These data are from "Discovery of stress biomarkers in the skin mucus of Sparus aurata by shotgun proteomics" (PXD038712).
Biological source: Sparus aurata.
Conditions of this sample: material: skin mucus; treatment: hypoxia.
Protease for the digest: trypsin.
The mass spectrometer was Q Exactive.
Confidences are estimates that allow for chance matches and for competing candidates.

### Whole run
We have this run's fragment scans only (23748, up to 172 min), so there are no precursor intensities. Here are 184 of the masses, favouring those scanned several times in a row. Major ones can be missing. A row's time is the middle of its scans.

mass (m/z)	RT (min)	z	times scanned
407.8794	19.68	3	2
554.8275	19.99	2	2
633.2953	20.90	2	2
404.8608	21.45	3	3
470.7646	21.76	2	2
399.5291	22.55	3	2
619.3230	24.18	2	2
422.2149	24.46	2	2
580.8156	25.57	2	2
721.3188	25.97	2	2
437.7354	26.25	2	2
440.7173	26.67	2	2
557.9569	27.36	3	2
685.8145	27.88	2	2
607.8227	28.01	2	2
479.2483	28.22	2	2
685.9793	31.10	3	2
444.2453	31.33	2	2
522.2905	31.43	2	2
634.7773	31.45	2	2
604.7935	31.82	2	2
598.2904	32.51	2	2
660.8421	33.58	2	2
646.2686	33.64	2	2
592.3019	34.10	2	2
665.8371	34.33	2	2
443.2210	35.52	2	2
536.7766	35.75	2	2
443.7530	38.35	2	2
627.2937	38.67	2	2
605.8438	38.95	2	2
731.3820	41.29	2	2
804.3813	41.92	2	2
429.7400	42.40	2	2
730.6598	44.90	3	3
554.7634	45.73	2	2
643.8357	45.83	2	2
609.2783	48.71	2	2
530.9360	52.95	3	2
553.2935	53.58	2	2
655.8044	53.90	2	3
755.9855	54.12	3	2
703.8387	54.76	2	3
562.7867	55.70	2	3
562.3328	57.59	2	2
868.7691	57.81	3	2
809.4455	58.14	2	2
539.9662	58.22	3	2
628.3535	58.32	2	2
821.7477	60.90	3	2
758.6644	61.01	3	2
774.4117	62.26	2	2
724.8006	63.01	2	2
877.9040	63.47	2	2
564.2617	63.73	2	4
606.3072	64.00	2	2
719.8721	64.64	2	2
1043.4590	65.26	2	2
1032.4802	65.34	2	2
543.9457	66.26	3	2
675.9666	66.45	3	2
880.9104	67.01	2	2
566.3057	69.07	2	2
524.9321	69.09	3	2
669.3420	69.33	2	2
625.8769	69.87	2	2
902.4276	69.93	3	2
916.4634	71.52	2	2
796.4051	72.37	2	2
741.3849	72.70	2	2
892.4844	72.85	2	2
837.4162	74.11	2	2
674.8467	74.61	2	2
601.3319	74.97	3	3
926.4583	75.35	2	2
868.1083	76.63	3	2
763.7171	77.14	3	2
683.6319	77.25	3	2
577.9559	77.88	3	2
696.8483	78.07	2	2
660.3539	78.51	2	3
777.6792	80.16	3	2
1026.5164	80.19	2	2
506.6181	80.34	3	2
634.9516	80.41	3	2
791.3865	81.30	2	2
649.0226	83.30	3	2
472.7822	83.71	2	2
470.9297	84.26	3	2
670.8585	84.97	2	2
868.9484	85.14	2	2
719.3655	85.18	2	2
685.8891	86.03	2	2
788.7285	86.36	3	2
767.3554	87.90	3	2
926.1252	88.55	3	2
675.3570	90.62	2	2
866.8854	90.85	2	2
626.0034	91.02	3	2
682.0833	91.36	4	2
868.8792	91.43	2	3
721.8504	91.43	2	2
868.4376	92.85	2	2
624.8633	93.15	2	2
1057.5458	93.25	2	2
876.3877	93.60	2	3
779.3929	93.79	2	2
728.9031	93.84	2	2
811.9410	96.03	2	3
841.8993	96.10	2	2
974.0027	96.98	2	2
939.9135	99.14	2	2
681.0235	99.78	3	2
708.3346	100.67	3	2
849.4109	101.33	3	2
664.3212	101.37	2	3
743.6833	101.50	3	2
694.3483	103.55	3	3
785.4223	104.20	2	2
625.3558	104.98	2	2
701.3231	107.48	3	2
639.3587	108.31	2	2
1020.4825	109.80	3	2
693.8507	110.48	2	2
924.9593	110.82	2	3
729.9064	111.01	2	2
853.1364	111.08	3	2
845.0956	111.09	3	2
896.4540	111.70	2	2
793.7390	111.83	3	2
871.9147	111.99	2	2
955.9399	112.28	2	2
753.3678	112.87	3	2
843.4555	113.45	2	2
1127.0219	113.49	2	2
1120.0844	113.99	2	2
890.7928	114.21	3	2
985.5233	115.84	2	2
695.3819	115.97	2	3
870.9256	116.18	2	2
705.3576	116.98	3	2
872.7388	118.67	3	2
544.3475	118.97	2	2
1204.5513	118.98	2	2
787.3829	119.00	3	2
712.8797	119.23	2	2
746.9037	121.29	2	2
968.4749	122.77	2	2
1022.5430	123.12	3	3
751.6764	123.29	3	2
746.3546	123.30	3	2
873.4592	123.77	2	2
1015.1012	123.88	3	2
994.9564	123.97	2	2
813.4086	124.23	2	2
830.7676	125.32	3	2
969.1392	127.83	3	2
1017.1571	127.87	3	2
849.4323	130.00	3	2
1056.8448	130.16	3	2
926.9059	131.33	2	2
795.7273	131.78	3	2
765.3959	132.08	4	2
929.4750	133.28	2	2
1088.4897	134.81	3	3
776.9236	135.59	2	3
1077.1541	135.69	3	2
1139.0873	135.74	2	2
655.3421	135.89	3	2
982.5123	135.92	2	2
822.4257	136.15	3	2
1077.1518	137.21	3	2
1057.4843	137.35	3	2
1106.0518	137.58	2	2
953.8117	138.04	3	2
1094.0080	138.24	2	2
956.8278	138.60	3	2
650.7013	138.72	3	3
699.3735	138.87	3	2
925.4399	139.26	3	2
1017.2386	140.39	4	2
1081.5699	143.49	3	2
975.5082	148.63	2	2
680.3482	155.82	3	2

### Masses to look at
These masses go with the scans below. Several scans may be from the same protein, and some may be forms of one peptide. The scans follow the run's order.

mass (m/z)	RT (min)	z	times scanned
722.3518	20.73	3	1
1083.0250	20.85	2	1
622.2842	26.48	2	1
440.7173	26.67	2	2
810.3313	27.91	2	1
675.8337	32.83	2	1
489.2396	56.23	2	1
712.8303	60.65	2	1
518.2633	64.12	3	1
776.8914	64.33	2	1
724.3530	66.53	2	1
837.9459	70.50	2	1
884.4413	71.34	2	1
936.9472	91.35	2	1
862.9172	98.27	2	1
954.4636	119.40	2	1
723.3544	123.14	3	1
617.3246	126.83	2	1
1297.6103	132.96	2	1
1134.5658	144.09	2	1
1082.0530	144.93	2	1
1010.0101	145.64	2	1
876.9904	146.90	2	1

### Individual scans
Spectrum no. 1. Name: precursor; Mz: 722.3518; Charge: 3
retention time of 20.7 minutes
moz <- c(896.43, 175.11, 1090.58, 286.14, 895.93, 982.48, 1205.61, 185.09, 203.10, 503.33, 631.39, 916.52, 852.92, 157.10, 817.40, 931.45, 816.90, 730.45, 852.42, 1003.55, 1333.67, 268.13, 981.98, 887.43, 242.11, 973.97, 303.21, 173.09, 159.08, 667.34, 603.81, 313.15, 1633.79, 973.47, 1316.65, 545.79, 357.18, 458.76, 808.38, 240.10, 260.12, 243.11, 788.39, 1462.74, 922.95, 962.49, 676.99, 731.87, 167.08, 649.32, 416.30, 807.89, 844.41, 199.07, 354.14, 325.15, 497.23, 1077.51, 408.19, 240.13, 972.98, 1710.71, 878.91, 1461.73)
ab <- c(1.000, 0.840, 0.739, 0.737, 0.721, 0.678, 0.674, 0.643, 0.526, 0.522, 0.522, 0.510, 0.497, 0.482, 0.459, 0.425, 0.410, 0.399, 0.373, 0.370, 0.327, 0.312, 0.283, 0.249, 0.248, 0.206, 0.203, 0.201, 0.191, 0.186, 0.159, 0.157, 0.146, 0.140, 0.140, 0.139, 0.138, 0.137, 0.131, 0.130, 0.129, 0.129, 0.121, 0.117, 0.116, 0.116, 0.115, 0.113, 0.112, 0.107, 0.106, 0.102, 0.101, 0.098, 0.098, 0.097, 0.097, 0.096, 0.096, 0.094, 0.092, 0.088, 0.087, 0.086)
Peaks accounted for:
303.21	y2
416.30	y3
503.33	y4
631.39	y5
730.45	y6
916.52	y8
458.76	y8^2
1003.55	y9
1090.58	y10
545.79	y10^2
1205.61	y11
1333.67	y12
667.34	y12^2
1461.73	y13
788.39	y14^2
816.90	y15^2
852.42	y16^2
895.93	y17^2
931.45	y18^2
981.98	y19^2
203.10	b2
1316.65	y12-NH3
807.89	y15-H2O^2
808.38	y15-NH3^2
887.43	y17-NH3^2
972.98	y19-H2O^2
973.47	y19-NH3^2
185.09	b2-H2O
286.14	b3-H2O
357.18	b4-H2O
175.11	a2
159.08	int(AS)
173.09	int(TA)
242.11	int(TAS-H2O)
243.11	int(NQ)
260.12	int(TAS)
817.40	y15^2 M+1
852.92	y16^2 M+1
896.43	y17^2 M+1
973.97	y19-NH3^2 M+1
1462.74	y13 M+1
Assignment: TTTASAGNQQDSSGEVQSLRK
Estimated probability: 99%
Protein: Coronin (coro1a, A0A671Y936)

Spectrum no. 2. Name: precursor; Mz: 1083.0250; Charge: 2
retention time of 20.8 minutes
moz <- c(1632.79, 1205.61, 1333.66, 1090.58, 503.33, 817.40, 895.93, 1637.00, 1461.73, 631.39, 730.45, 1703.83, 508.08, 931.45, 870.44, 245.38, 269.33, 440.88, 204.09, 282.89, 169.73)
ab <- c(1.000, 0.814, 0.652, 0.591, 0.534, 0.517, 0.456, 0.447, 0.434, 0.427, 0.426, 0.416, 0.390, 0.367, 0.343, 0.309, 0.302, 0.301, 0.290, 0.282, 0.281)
The same neutral mass as scan 1, at another charge and at about the same time. Shared peaks include that scan's y5, y6, y10, y11, y12, y13, y17^2 and y18^2.
Peaks accounted for:
503.33	y4
631.39	y5
730.45	y6
1090.58	y10
1205.61	y11
1333.66	y12
1461.73	y13
1632.79	y15
1703.83	y16
895.93	y17^2
931.45	y18^2
Assignment: TTTASAGNQQDSSGEVQSLRK
Estimated probability: 99%
Protein: Coronin (coro1a, A0A671Y936)

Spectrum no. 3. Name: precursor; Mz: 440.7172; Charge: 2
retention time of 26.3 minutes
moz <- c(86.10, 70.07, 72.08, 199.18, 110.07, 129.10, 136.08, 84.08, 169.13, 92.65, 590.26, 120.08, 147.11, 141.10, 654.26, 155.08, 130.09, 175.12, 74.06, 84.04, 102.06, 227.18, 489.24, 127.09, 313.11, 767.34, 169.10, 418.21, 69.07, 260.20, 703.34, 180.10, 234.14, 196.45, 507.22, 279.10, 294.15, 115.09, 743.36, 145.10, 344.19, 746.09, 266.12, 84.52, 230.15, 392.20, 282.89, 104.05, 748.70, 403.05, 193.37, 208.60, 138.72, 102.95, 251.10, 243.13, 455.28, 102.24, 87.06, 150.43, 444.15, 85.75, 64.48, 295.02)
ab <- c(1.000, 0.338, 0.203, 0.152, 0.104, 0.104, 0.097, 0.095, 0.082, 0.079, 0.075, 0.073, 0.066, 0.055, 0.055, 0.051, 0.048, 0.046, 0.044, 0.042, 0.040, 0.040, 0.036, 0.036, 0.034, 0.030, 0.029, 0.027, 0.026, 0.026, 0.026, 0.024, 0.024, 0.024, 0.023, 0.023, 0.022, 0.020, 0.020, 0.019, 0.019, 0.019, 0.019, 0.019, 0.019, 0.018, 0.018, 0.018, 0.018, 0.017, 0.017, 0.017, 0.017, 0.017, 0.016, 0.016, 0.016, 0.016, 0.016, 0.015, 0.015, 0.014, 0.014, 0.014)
Peaks accounted for:
147.11	y1
392.20	y3
507.22	y4
654.26	y5
767.34	y6
227.18	b2
489.24	b4
129.10	y1-H2O
130.09	y1-NH3
590.26	y5-CH4SO
703.34	y6-CH4SO
199.18	a2
84.08	K-NH3 immonium
86.10	L/I immonium
87.06	N immonium
104.05	M immonium
Assignment: ILM(ox)DNMK
Estimated probability: 98%
Protein: Anterior gradient 2 (AGR2, A0A671U4C8)

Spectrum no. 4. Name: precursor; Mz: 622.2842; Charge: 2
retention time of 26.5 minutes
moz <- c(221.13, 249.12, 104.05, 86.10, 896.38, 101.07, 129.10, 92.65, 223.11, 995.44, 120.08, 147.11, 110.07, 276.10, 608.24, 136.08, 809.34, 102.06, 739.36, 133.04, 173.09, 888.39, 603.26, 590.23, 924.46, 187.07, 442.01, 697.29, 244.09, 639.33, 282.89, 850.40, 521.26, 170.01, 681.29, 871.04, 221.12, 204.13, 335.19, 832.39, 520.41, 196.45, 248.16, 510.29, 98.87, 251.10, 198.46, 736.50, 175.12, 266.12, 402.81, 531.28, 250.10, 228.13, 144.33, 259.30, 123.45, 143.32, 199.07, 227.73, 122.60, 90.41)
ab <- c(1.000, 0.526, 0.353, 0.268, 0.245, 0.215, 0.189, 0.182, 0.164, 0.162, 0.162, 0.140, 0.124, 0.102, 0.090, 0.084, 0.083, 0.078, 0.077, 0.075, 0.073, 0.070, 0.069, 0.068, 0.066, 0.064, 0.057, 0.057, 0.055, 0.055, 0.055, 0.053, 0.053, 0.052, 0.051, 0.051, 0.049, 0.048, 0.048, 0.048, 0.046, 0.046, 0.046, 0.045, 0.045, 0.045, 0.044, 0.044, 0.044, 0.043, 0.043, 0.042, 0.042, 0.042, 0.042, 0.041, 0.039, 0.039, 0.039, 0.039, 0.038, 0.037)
Peaks accounted for:
147.11	y1
335.19	y3
521.26	y5
681.29	y6
809.34	y8
896.38	y9
995.44	y10
249.12	b2
129.10	y1-H2O
221.13	a2
120.08	F immonium
133.04	C(cam) immonium
Assignment: TFVSGAC(cam)DATSK
Estimated probability: 99%
Protein: Guanine nucleotide binding protein (G protein), beta polypeptide 4b (GNB4, A0A671UT29)

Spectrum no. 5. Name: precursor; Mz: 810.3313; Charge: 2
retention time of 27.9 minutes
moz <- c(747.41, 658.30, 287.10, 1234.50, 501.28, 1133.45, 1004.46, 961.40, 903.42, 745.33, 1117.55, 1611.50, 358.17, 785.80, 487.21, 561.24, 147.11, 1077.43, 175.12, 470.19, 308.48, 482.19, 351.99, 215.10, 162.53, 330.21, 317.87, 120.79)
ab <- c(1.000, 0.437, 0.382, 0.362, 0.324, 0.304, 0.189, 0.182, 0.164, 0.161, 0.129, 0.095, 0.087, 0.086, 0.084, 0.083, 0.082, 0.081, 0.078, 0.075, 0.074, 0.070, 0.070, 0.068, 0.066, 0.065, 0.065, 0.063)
Peaks accounted for:
175.12	y1
561.24	y5
658.30	y6
745.33	y7
961.40	y9
1133.45	y11
1234.50	y12
287.10	b3
487.21	b5
470.19	b5-NH3
Assignment: DGNVTGDSESPGPECR
Estimated probability: 99%
Protein: Fascin (FSCN1, A0A671WDE7)

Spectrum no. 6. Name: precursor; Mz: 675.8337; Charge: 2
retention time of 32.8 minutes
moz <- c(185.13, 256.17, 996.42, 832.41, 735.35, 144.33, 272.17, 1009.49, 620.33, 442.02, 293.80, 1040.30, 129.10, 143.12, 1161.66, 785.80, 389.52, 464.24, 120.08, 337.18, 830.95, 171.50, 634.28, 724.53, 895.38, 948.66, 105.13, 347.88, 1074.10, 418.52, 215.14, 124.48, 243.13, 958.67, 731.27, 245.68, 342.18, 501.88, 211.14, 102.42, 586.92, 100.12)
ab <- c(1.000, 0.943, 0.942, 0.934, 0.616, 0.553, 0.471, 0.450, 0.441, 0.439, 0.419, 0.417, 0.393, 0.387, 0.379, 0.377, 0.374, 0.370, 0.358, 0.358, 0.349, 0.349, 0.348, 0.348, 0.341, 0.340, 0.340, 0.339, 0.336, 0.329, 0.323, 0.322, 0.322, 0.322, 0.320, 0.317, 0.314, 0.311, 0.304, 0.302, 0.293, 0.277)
Peaks accounted for:
464.24	y4
620.33	y6
735.35	y7
895.38	y8
996.42	y9
185.13	b2
256.17	b3
129.10	y1-H2O
Assignment: LAAVTC(cam)N(deam)GVDTTK
Estimated probability: 99%
Protein: Septin (LOC115586257, A0A671WH03)

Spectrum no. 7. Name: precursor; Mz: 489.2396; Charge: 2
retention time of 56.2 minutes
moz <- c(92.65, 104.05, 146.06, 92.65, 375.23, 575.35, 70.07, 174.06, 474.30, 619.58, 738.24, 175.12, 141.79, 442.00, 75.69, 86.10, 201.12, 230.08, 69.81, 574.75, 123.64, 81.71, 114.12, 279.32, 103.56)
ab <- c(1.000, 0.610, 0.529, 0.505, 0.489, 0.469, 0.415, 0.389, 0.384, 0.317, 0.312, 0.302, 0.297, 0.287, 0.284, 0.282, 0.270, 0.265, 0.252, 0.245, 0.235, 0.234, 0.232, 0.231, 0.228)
Peaks accounted for:
175.12	y1
375.23	y3
474.30	y4
575.35	y5
174.06	b1
146.06	a1
104.05	M immonium
Assignment: (ac)-MNDTVTVR
Estimated probability: 99%
Protein: 40S ribosomal protein S24 (RPS24, A0A671XUQ3)

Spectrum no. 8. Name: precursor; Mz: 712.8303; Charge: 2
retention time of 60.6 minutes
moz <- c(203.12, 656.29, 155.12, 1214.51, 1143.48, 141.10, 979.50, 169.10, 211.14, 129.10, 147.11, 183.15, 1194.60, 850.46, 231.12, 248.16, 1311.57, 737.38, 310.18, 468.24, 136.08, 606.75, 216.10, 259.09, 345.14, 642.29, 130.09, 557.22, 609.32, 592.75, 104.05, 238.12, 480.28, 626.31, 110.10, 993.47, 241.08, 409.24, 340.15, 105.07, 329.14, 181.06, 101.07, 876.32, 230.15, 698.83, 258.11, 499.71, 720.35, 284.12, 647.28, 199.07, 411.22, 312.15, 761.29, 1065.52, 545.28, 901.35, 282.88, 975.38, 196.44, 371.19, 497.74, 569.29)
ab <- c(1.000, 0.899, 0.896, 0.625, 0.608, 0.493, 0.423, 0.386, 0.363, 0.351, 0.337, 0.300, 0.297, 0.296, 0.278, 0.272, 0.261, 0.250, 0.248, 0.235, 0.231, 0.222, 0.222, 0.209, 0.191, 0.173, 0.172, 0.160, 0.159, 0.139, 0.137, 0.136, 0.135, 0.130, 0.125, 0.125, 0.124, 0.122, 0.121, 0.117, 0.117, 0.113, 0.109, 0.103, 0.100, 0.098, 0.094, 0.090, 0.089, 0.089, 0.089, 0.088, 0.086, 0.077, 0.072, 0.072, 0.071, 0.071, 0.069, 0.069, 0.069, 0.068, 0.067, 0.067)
Peaks accounted for: no ion series assigned
Assignment: no reliable match
Part of the spectrum fits: VMSQEIQEAVYK, charge 2, m/z 712.86; its peaks: y1 147.11, b2 231.12, y2 310.18, y3 409.24, y4 480.28, y5 609.32, y6 737.38, y7 850.46, y8 979.50, y10 1194.60

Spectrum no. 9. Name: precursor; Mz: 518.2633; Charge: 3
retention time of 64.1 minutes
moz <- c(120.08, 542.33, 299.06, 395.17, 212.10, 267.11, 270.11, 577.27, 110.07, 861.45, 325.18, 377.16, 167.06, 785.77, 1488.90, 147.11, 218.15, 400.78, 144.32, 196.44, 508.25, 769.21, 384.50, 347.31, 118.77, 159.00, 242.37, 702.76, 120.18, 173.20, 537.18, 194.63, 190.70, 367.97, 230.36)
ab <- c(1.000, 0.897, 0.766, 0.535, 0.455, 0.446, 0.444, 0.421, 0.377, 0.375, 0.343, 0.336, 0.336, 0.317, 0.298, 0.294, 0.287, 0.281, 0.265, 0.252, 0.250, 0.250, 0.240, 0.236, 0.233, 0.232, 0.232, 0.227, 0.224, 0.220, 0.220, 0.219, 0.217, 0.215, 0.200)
Peaks accounted for:
147.11	y1
218.15	y2
542.33	y5
861.45	y8
267.11	b2
395.17	b3
508.25	b4
377.16	b3-H2O
577.27	b5-H2O
212.10	int(PN)
270.11	int(PGD)
325.18	int(PNL)
110.07	H immonium
120.08	F immonium
Assignment: EHQISPGDFPNLAK
Estimated probability: 99%
Protein: EH domain-containing protein 1 (EHD1, A0A671WGY5)

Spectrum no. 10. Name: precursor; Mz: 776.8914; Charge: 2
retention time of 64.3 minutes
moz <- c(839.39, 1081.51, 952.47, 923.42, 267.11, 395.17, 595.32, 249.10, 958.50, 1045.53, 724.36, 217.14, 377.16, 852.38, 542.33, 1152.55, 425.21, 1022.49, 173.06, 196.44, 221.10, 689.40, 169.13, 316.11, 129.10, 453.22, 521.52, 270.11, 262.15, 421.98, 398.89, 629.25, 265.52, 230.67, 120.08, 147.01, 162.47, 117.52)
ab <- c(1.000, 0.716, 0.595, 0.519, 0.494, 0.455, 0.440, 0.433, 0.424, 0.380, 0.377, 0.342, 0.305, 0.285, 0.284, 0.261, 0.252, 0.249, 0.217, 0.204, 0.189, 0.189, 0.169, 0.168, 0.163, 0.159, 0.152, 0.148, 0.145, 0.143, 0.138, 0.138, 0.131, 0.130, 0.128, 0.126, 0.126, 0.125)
Same neutral mass as scan 9, in a different charge state and at about the same time. The peaks in common include that scan's b2, b3 and y5.
Peaks accounted for:
542.33	y5
689.40	y6
958.50	y9
1045.53	y10
267.11	b2
395.17	b3
129.10	y1-H2O
249.10	b2-H2O
377.16	b3-H2O
270.11	int(PGD)
120.08	F immonium
Assignment: EHQISPGDFPNLAK
Estimated probability: 90%
Protein: EH domain-containing protein 1 (EHD1, A0A671WGY5)

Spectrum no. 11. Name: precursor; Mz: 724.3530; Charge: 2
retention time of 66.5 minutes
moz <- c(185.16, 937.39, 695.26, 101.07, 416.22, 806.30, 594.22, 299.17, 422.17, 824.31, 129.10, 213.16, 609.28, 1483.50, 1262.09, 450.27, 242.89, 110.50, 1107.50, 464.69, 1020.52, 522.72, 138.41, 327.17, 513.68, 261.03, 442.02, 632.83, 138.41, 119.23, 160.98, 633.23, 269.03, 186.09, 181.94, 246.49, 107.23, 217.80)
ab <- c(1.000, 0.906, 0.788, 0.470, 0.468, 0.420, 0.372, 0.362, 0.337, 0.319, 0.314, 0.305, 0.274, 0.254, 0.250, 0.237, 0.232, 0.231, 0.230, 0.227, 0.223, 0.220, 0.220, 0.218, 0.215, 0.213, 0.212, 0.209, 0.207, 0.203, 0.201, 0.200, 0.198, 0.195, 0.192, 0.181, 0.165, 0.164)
Peaks accounted for:
422.17	y3
594.22	y5
695.26	y6
824.31	y7
937.39	y8
1107.50	y10
213.16	b2
129.10	y1-H2O
806.30	y7-H2O
609.28	y11-H2O^2
185.16	a2
186.09	int(QG)
299.17	int(LQG)
101.07	Q immonium
Assignment: VLQGILETGDC(cam)DK
Estimated probability: 90%
Protein: PDZ and LIM domain 1 (elfin) (PDLIM1, A0A671XU00)

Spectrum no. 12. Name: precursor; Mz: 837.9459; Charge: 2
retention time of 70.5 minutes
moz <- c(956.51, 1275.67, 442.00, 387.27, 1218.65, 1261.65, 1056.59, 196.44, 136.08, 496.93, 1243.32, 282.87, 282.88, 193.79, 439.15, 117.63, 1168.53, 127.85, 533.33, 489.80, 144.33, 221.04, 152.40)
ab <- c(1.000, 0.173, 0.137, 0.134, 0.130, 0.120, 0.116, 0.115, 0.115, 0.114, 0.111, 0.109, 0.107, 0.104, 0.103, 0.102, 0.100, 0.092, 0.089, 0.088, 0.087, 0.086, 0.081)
Peaks accounted for:
387.27	y3
956.51	y8
1218.65	y10
1275.67	y11
136.08	Y immonium
Assignment: IGTQGYVPTQQDVLR
Estimated probability: 90%
Protein: Guanine nucleotide-binding protein subunit alpha (LOC115591176, A0A671VHW3)

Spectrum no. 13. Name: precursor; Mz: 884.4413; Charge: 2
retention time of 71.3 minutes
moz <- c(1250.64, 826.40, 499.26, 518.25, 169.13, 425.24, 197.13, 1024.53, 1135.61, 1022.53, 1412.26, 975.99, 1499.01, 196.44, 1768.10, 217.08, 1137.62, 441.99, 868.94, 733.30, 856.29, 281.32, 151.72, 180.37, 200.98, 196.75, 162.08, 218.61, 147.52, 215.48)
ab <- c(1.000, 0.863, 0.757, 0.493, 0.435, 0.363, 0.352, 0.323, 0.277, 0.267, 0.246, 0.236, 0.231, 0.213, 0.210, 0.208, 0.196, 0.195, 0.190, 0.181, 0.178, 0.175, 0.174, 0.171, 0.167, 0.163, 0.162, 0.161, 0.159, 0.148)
Peaks accounted for:
518.25	y5
499.26	b4
826.40	b7
1022.53	b9
1135.61	b10
1250.64	b11
217.08	y2-H2O
169.13	int(PV-CO)
197.13	int(PV)
425.24	int(PVLD)
Assignment: RVQDPTEPVLDPVSES
Estimated probability: 90%
Protein: Steroid receptor RNA activator 1 (sra1, A0A671TN09)

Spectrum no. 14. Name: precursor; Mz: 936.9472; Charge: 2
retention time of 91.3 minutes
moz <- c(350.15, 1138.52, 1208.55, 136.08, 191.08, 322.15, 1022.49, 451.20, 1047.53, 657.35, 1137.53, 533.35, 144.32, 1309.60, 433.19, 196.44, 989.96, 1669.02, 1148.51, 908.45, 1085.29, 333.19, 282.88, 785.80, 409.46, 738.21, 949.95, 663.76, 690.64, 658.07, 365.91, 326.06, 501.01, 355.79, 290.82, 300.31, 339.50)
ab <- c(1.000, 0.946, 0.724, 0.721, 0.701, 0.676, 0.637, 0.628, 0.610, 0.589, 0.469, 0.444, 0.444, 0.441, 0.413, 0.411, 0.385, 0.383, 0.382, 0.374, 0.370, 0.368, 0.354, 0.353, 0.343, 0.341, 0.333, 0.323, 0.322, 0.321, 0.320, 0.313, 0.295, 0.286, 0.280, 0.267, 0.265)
Peaks accounted for:
908.45	y8
1022.49	y10
1137.53	y11
1208.55	y12
1309.60	y13
350.15	b2
451.20	b3
433.19	b3-H2O
322.15	a2
136.08	Y immonium
Assignment: YWTLTAN(deam)GGLQC(cam)TASTK
Estimated probability: 90%
Protein: Fascin (FSCN1, A0A671WDE7)

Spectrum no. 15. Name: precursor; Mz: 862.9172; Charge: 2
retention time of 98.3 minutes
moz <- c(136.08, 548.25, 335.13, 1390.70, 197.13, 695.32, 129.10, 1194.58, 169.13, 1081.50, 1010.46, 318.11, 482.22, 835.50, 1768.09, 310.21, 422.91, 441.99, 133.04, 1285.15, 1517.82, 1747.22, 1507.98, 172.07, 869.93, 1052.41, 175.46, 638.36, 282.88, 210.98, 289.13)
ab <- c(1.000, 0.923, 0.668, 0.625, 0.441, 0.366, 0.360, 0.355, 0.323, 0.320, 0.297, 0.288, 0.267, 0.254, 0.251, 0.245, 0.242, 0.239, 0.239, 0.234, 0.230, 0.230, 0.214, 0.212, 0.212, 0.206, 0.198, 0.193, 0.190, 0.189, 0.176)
Peaks accounted for:
548.25	y5
695.32	y6
1010.46	y9
1081.50	y10
1194.58	y11
1390.70	y13
172.07	b2
335.13	b3
129.10	y1-H2O
289.13	y2-H2O
318.11	b3-NH3
169.13	int(PV-CO)
197.13	int(PV)
310.21	int(PVI)
133.04	C(cam) immonium
136.08	Y immonium
Assignment: NGYPVIATDVFPGSC(cam)K
Estimated probability: 90%
Protein: 3-hydroxyisobutyrate dehydrogenase (hibadha, A0A671Y5D6)

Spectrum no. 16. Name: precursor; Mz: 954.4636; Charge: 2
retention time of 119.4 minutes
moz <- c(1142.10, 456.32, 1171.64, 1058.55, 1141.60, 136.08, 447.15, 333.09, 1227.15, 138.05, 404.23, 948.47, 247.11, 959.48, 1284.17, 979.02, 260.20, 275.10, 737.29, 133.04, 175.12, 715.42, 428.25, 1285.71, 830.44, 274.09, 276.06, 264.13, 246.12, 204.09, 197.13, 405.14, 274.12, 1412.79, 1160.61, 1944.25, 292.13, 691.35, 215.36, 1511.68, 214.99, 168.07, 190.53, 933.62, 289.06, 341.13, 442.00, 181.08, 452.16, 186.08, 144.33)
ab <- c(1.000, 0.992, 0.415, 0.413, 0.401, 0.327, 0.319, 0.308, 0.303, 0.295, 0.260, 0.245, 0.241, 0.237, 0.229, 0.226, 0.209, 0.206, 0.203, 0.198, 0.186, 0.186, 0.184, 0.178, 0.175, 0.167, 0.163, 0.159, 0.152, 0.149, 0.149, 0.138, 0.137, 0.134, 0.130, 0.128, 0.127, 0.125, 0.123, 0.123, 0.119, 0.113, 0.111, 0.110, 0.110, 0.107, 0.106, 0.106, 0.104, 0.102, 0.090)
Peaks accounted for:
260.20	y2
456.32	y4
715.42	y6
830.44	y7
959.48	y8
1058.55	y9
1171.64	y10
1412.79	y12
333.09	b3
737.29	b6
452.16	int(C(cam)YQ)
133.04	C(cam) immonium
136.08	Y immonium
Assignment: GDC(cam)YQILVEDC(cam)VPVLK
Estimated probability: 99%
Protein: Spermine synthase (SMS, A0A671TST9)

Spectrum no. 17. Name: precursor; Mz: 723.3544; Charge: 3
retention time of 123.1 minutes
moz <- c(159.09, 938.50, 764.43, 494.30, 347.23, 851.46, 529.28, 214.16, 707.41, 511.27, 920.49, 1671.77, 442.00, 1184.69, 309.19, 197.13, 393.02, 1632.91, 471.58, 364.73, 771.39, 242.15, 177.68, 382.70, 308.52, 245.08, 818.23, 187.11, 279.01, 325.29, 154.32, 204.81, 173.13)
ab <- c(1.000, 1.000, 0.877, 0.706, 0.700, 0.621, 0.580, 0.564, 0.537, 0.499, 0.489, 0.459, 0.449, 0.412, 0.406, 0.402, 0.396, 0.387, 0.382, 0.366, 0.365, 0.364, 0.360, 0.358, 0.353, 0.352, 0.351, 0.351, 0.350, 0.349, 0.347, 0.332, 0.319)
Peaks accounted for:
347.23	y3
494.30	y4
707.41	y6
764.43	y7
851.46	y8
938.50	y9
242.15	b2
529.28	b4
920.49	y9-H2O
511.27	b4-H2O
214.16	a2
245.08	int(DE)
159.09	W immonium
Assignment: QIWTLEQSDESSGNVFSLK
Estimated probability: 99%
Protein: Fascin (FSCN1, A0A671WDE7)

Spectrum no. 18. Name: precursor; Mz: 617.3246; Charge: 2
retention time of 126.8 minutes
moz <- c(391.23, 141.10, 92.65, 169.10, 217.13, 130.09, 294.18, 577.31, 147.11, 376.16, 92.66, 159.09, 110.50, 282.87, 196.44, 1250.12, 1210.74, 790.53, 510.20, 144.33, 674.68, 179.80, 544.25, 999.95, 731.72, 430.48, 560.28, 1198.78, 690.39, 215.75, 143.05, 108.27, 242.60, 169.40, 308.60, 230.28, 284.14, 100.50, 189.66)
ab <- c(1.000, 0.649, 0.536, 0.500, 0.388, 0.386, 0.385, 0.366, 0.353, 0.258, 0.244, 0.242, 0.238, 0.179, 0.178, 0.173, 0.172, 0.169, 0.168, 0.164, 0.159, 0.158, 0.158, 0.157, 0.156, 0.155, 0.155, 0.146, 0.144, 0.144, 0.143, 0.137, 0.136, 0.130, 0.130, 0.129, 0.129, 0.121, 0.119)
Peaks accounted for:
147.11	y1
294.18	y2
391.23	y3
577.31	y4
690.39	y5
169.10	b2
544.25	b5
130.09	y1-NH3
560.28	y4-NH3
141.10	a2
284.14	int(WP)
376.16	int(NNF)
159.09	W immonium
Assignment: PANNFLWPFK
Estimated probability: 99%
Protein: Large ribosomal subunit protein uL30 (RPL7, A0A671XS97)

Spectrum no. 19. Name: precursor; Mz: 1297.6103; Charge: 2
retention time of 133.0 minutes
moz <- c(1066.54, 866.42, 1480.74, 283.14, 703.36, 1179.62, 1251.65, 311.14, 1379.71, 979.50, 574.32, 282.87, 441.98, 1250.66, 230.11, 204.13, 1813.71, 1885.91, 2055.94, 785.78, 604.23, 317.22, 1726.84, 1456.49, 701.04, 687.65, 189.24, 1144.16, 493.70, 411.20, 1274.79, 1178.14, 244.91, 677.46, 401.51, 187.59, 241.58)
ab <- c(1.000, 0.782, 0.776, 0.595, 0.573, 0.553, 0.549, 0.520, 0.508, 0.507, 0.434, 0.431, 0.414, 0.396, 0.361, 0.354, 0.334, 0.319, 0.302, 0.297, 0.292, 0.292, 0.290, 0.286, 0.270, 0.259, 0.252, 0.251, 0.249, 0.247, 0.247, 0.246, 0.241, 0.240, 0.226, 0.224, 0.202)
Peaks accounted for:
204.13	y2
317.22	y3
574.32	y5
703.36	y6
866.42	y7
979.50	y8
1066.54	y9
1179.62	y10
1250.66	y11
1379.71	y12
1480.74	y13
311.14	b2
283.14	a2
230.11	int(TQ)
1251.65	y11 M+1
Assignment: YFTQGNSANMTEALSLYEEQLGK
Estimated probability: 99%
Protein: Spermine synthase (SMS, A0A671TST9)

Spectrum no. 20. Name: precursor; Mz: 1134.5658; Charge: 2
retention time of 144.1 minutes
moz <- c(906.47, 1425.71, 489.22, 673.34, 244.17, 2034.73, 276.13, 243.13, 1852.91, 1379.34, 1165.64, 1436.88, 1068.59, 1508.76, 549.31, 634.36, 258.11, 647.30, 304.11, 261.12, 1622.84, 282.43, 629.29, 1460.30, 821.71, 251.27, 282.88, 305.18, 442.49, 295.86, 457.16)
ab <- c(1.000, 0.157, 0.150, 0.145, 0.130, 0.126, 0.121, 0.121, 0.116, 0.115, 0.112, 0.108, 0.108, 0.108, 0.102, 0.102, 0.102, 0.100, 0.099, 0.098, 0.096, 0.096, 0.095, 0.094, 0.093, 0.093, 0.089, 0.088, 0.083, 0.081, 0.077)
Peaks accounted for:
305.18	y3
549.31	y5
906.47	y8
1508.76	y13
243.13	b2
647.30	b5
629.29	b5-H2O
489.22	int(PPYM)
673.34	int(PPYMIA)
Assignment: ELFQELSC(cam)EIIPPYMIASK
Estimated probability: 90%
Protein: Actin-like protein 6A (ACTL6A, A0A671Z003)

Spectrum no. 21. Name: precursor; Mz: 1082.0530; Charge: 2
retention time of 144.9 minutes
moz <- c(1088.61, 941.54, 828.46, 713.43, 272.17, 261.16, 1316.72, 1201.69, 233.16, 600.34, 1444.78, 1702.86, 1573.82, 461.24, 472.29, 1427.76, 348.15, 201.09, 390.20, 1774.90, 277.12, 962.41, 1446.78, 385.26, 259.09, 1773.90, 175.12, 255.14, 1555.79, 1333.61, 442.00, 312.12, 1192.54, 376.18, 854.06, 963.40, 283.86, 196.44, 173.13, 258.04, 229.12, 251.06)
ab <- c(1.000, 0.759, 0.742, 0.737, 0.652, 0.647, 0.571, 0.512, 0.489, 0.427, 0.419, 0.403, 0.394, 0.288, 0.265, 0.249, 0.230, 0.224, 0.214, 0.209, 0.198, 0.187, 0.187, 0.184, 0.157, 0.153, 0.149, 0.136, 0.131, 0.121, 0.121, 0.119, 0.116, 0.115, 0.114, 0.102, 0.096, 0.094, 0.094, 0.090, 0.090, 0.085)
Peaks accounted for:
175.12	y1
272.17	y2
385.26	y3
472.29	y4
600.34	y5
713.43	y6
828.46	y7
941.54	y8
1088.61	y9
1201.69	y10
1316.72	y11
1444.78	y12
1573.82	y13
1702.86	y14
1773.90	y15
261.16	b2
390.20	b3
461.24	b4
962.41	b8
255.14	y2-NH3
1427.76	y12-NH3
233.16	a2
201.09	int(EA)
229.12	int(DL)
259.09	int(EE)
277.12	int(FE)
348.15	int(FEA)
376.18	int(DLF)
1774.90	y15 M+1
Assignment: LFEAEEQDLFLDIQSLPR
Estimated probability: 99%
Protein: EH domain-containing protein 1 (EHD1, A0A671WGY5)

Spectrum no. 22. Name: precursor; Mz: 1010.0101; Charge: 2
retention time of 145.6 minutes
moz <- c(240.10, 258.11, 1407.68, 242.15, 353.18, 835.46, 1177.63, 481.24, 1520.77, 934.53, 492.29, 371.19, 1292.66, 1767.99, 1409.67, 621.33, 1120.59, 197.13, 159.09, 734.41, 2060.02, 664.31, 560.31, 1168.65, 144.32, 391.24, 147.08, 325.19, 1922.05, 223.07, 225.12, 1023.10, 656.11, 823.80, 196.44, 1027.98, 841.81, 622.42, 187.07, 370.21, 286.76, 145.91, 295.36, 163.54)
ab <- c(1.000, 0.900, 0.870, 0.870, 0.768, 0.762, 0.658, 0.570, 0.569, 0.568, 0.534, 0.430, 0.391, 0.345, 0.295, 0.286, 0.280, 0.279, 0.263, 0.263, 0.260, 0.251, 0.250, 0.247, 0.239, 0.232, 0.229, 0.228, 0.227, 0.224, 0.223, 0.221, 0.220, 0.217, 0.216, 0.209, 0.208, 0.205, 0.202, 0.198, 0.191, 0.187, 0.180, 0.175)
Peaks accounted for:
391.24	y3
492.29	y4
621.33	y5
734.41	y6
835.46	y7
934.53	y8
1177.63	y10
1292.66	y11
1407.68	y12
1520.77	y13
258.11	b2
371.19	b3
240.10	b2-H2O
353.18	b3-H2O
481.24	b4-H2O
242.15	int(QL)
370.21	int(QLQ)
159.09	W immonium
Assignment: EQLQLDDGWVTLETMLK
Estimated probability: 99%
Protein: Small RNA binding exonuclease protection factor La (SSB, A0A671YSQ5)

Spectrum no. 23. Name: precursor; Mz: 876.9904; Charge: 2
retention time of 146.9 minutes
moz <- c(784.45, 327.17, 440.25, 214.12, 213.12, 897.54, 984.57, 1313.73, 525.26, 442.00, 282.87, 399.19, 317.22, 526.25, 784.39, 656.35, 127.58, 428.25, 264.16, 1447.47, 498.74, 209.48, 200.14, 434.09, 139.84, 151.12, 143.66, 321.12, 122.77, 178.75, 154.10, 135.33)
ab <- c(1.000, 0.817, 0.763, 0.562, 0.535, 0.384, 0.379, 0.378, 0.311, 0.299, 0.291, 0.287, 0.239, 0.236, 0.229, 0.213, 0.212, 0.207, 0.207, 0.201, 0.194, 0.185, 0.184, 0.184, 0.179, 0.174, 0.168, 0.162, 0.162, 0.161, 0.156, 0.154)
Peaks accounted for:
317.22	y3
784.45	y7
897.54	y8
984.57	y9
1313.73	y12
213.12	b2
327.17	b3
440.25	b4
428.25	y4-H2O
214.12	int(VN)
525.26	int(PQLEG)
Assignment: (ac)-AVNLTDLSLPQLEGLK
Estimated probability: 90%
Protein: Prefoldin subunit 5 (PFDN5, A0A671W2N2)

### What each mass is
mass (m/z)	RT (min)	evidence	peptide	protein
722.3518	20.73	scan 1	TTTASAGNQQDSSGEVQSLRK	coro1a
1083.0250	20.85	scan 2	TTTASAGNQQDSSGEVQSLRK	coro1a
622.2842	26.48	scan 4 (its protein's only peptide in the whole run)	TFVSGAC(cam)DATSK	GNB4 (rests on one peptide)
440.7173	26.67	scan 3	ILM(ox)DNMK	AGR2
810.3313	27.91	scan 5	DGNVTGDSESPGPECR	FSCN1
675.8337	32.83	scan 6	LAAVTC(cam)N(deam)GVDTTK	Septin (A0A671WH03)
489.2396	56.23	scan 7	(ac)-MNDTVTVR	RPS24
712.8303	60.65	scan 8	unlabelled	-
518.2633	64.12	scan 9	EHQISPGDFPNLAK	EHD1
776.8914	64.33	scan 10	EHQISPGDFPNLAK	EHD1
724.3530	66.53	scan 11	VLQGILETGDC(cam)DK	PDLIM1
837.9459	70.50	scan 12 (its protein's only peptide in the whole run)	IGTQGYVPTQQDVLR	Guanine nucleotide-binding protein subunit alpha (A0A671VHW3) (rests on one peptide)
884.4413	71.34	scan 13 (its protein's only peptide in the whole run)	RVQDPTEPVLDPVSES	sra1 (rests on one peptide)
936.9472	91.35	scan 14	YWTLTAN(deam)GGLQC(cam)TASTK	FSCN1
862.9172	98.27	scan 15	NGYPVIATDVFPGSC(cam)K	hibadha
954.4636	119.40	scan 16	GDC(cam)YQILVEDC(cam)VPVLK	SMS
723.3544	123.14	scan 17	QIWTLEQSDESSGNVFSLK	FSCN1
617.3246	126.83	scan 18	PANNFLWPFK	RPL7
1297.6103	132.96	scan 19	YFTQGNSANMTEALSLYEEQLGK	SMS
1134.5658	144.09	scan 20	ELFQELSC(cam)EIIPPYMIASK	ACTL6A
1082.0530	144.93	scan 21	LFEAEEQDLFLDIQSLPR	EHD1
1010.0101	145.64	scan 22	EQLQLDDGWVTLETMLK	SSB
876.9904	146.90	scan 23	(ac)-AVNLTDLSLPQLEGLK	PFDN5

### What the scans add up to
- Scans 5, 14 and 17: 3 peptides of Fascin (FSCN1, A0A671WDE7). These scans cover residues 48-66, 78-93 and 316-332 of its 497 residues.
- Scans 9, 10 and 21: 2 peptides of EH domain-containing protein 1 (EHD1, A0A671WGY5). These scans cover residues 265-282 and 340-353 of its 532 residues.
- Scans 16 and 19: 2 peptides of Spermine synthase (SMS, A0A671TST9). These scans cover residues 243-258 and 309-331 of its 360 residues.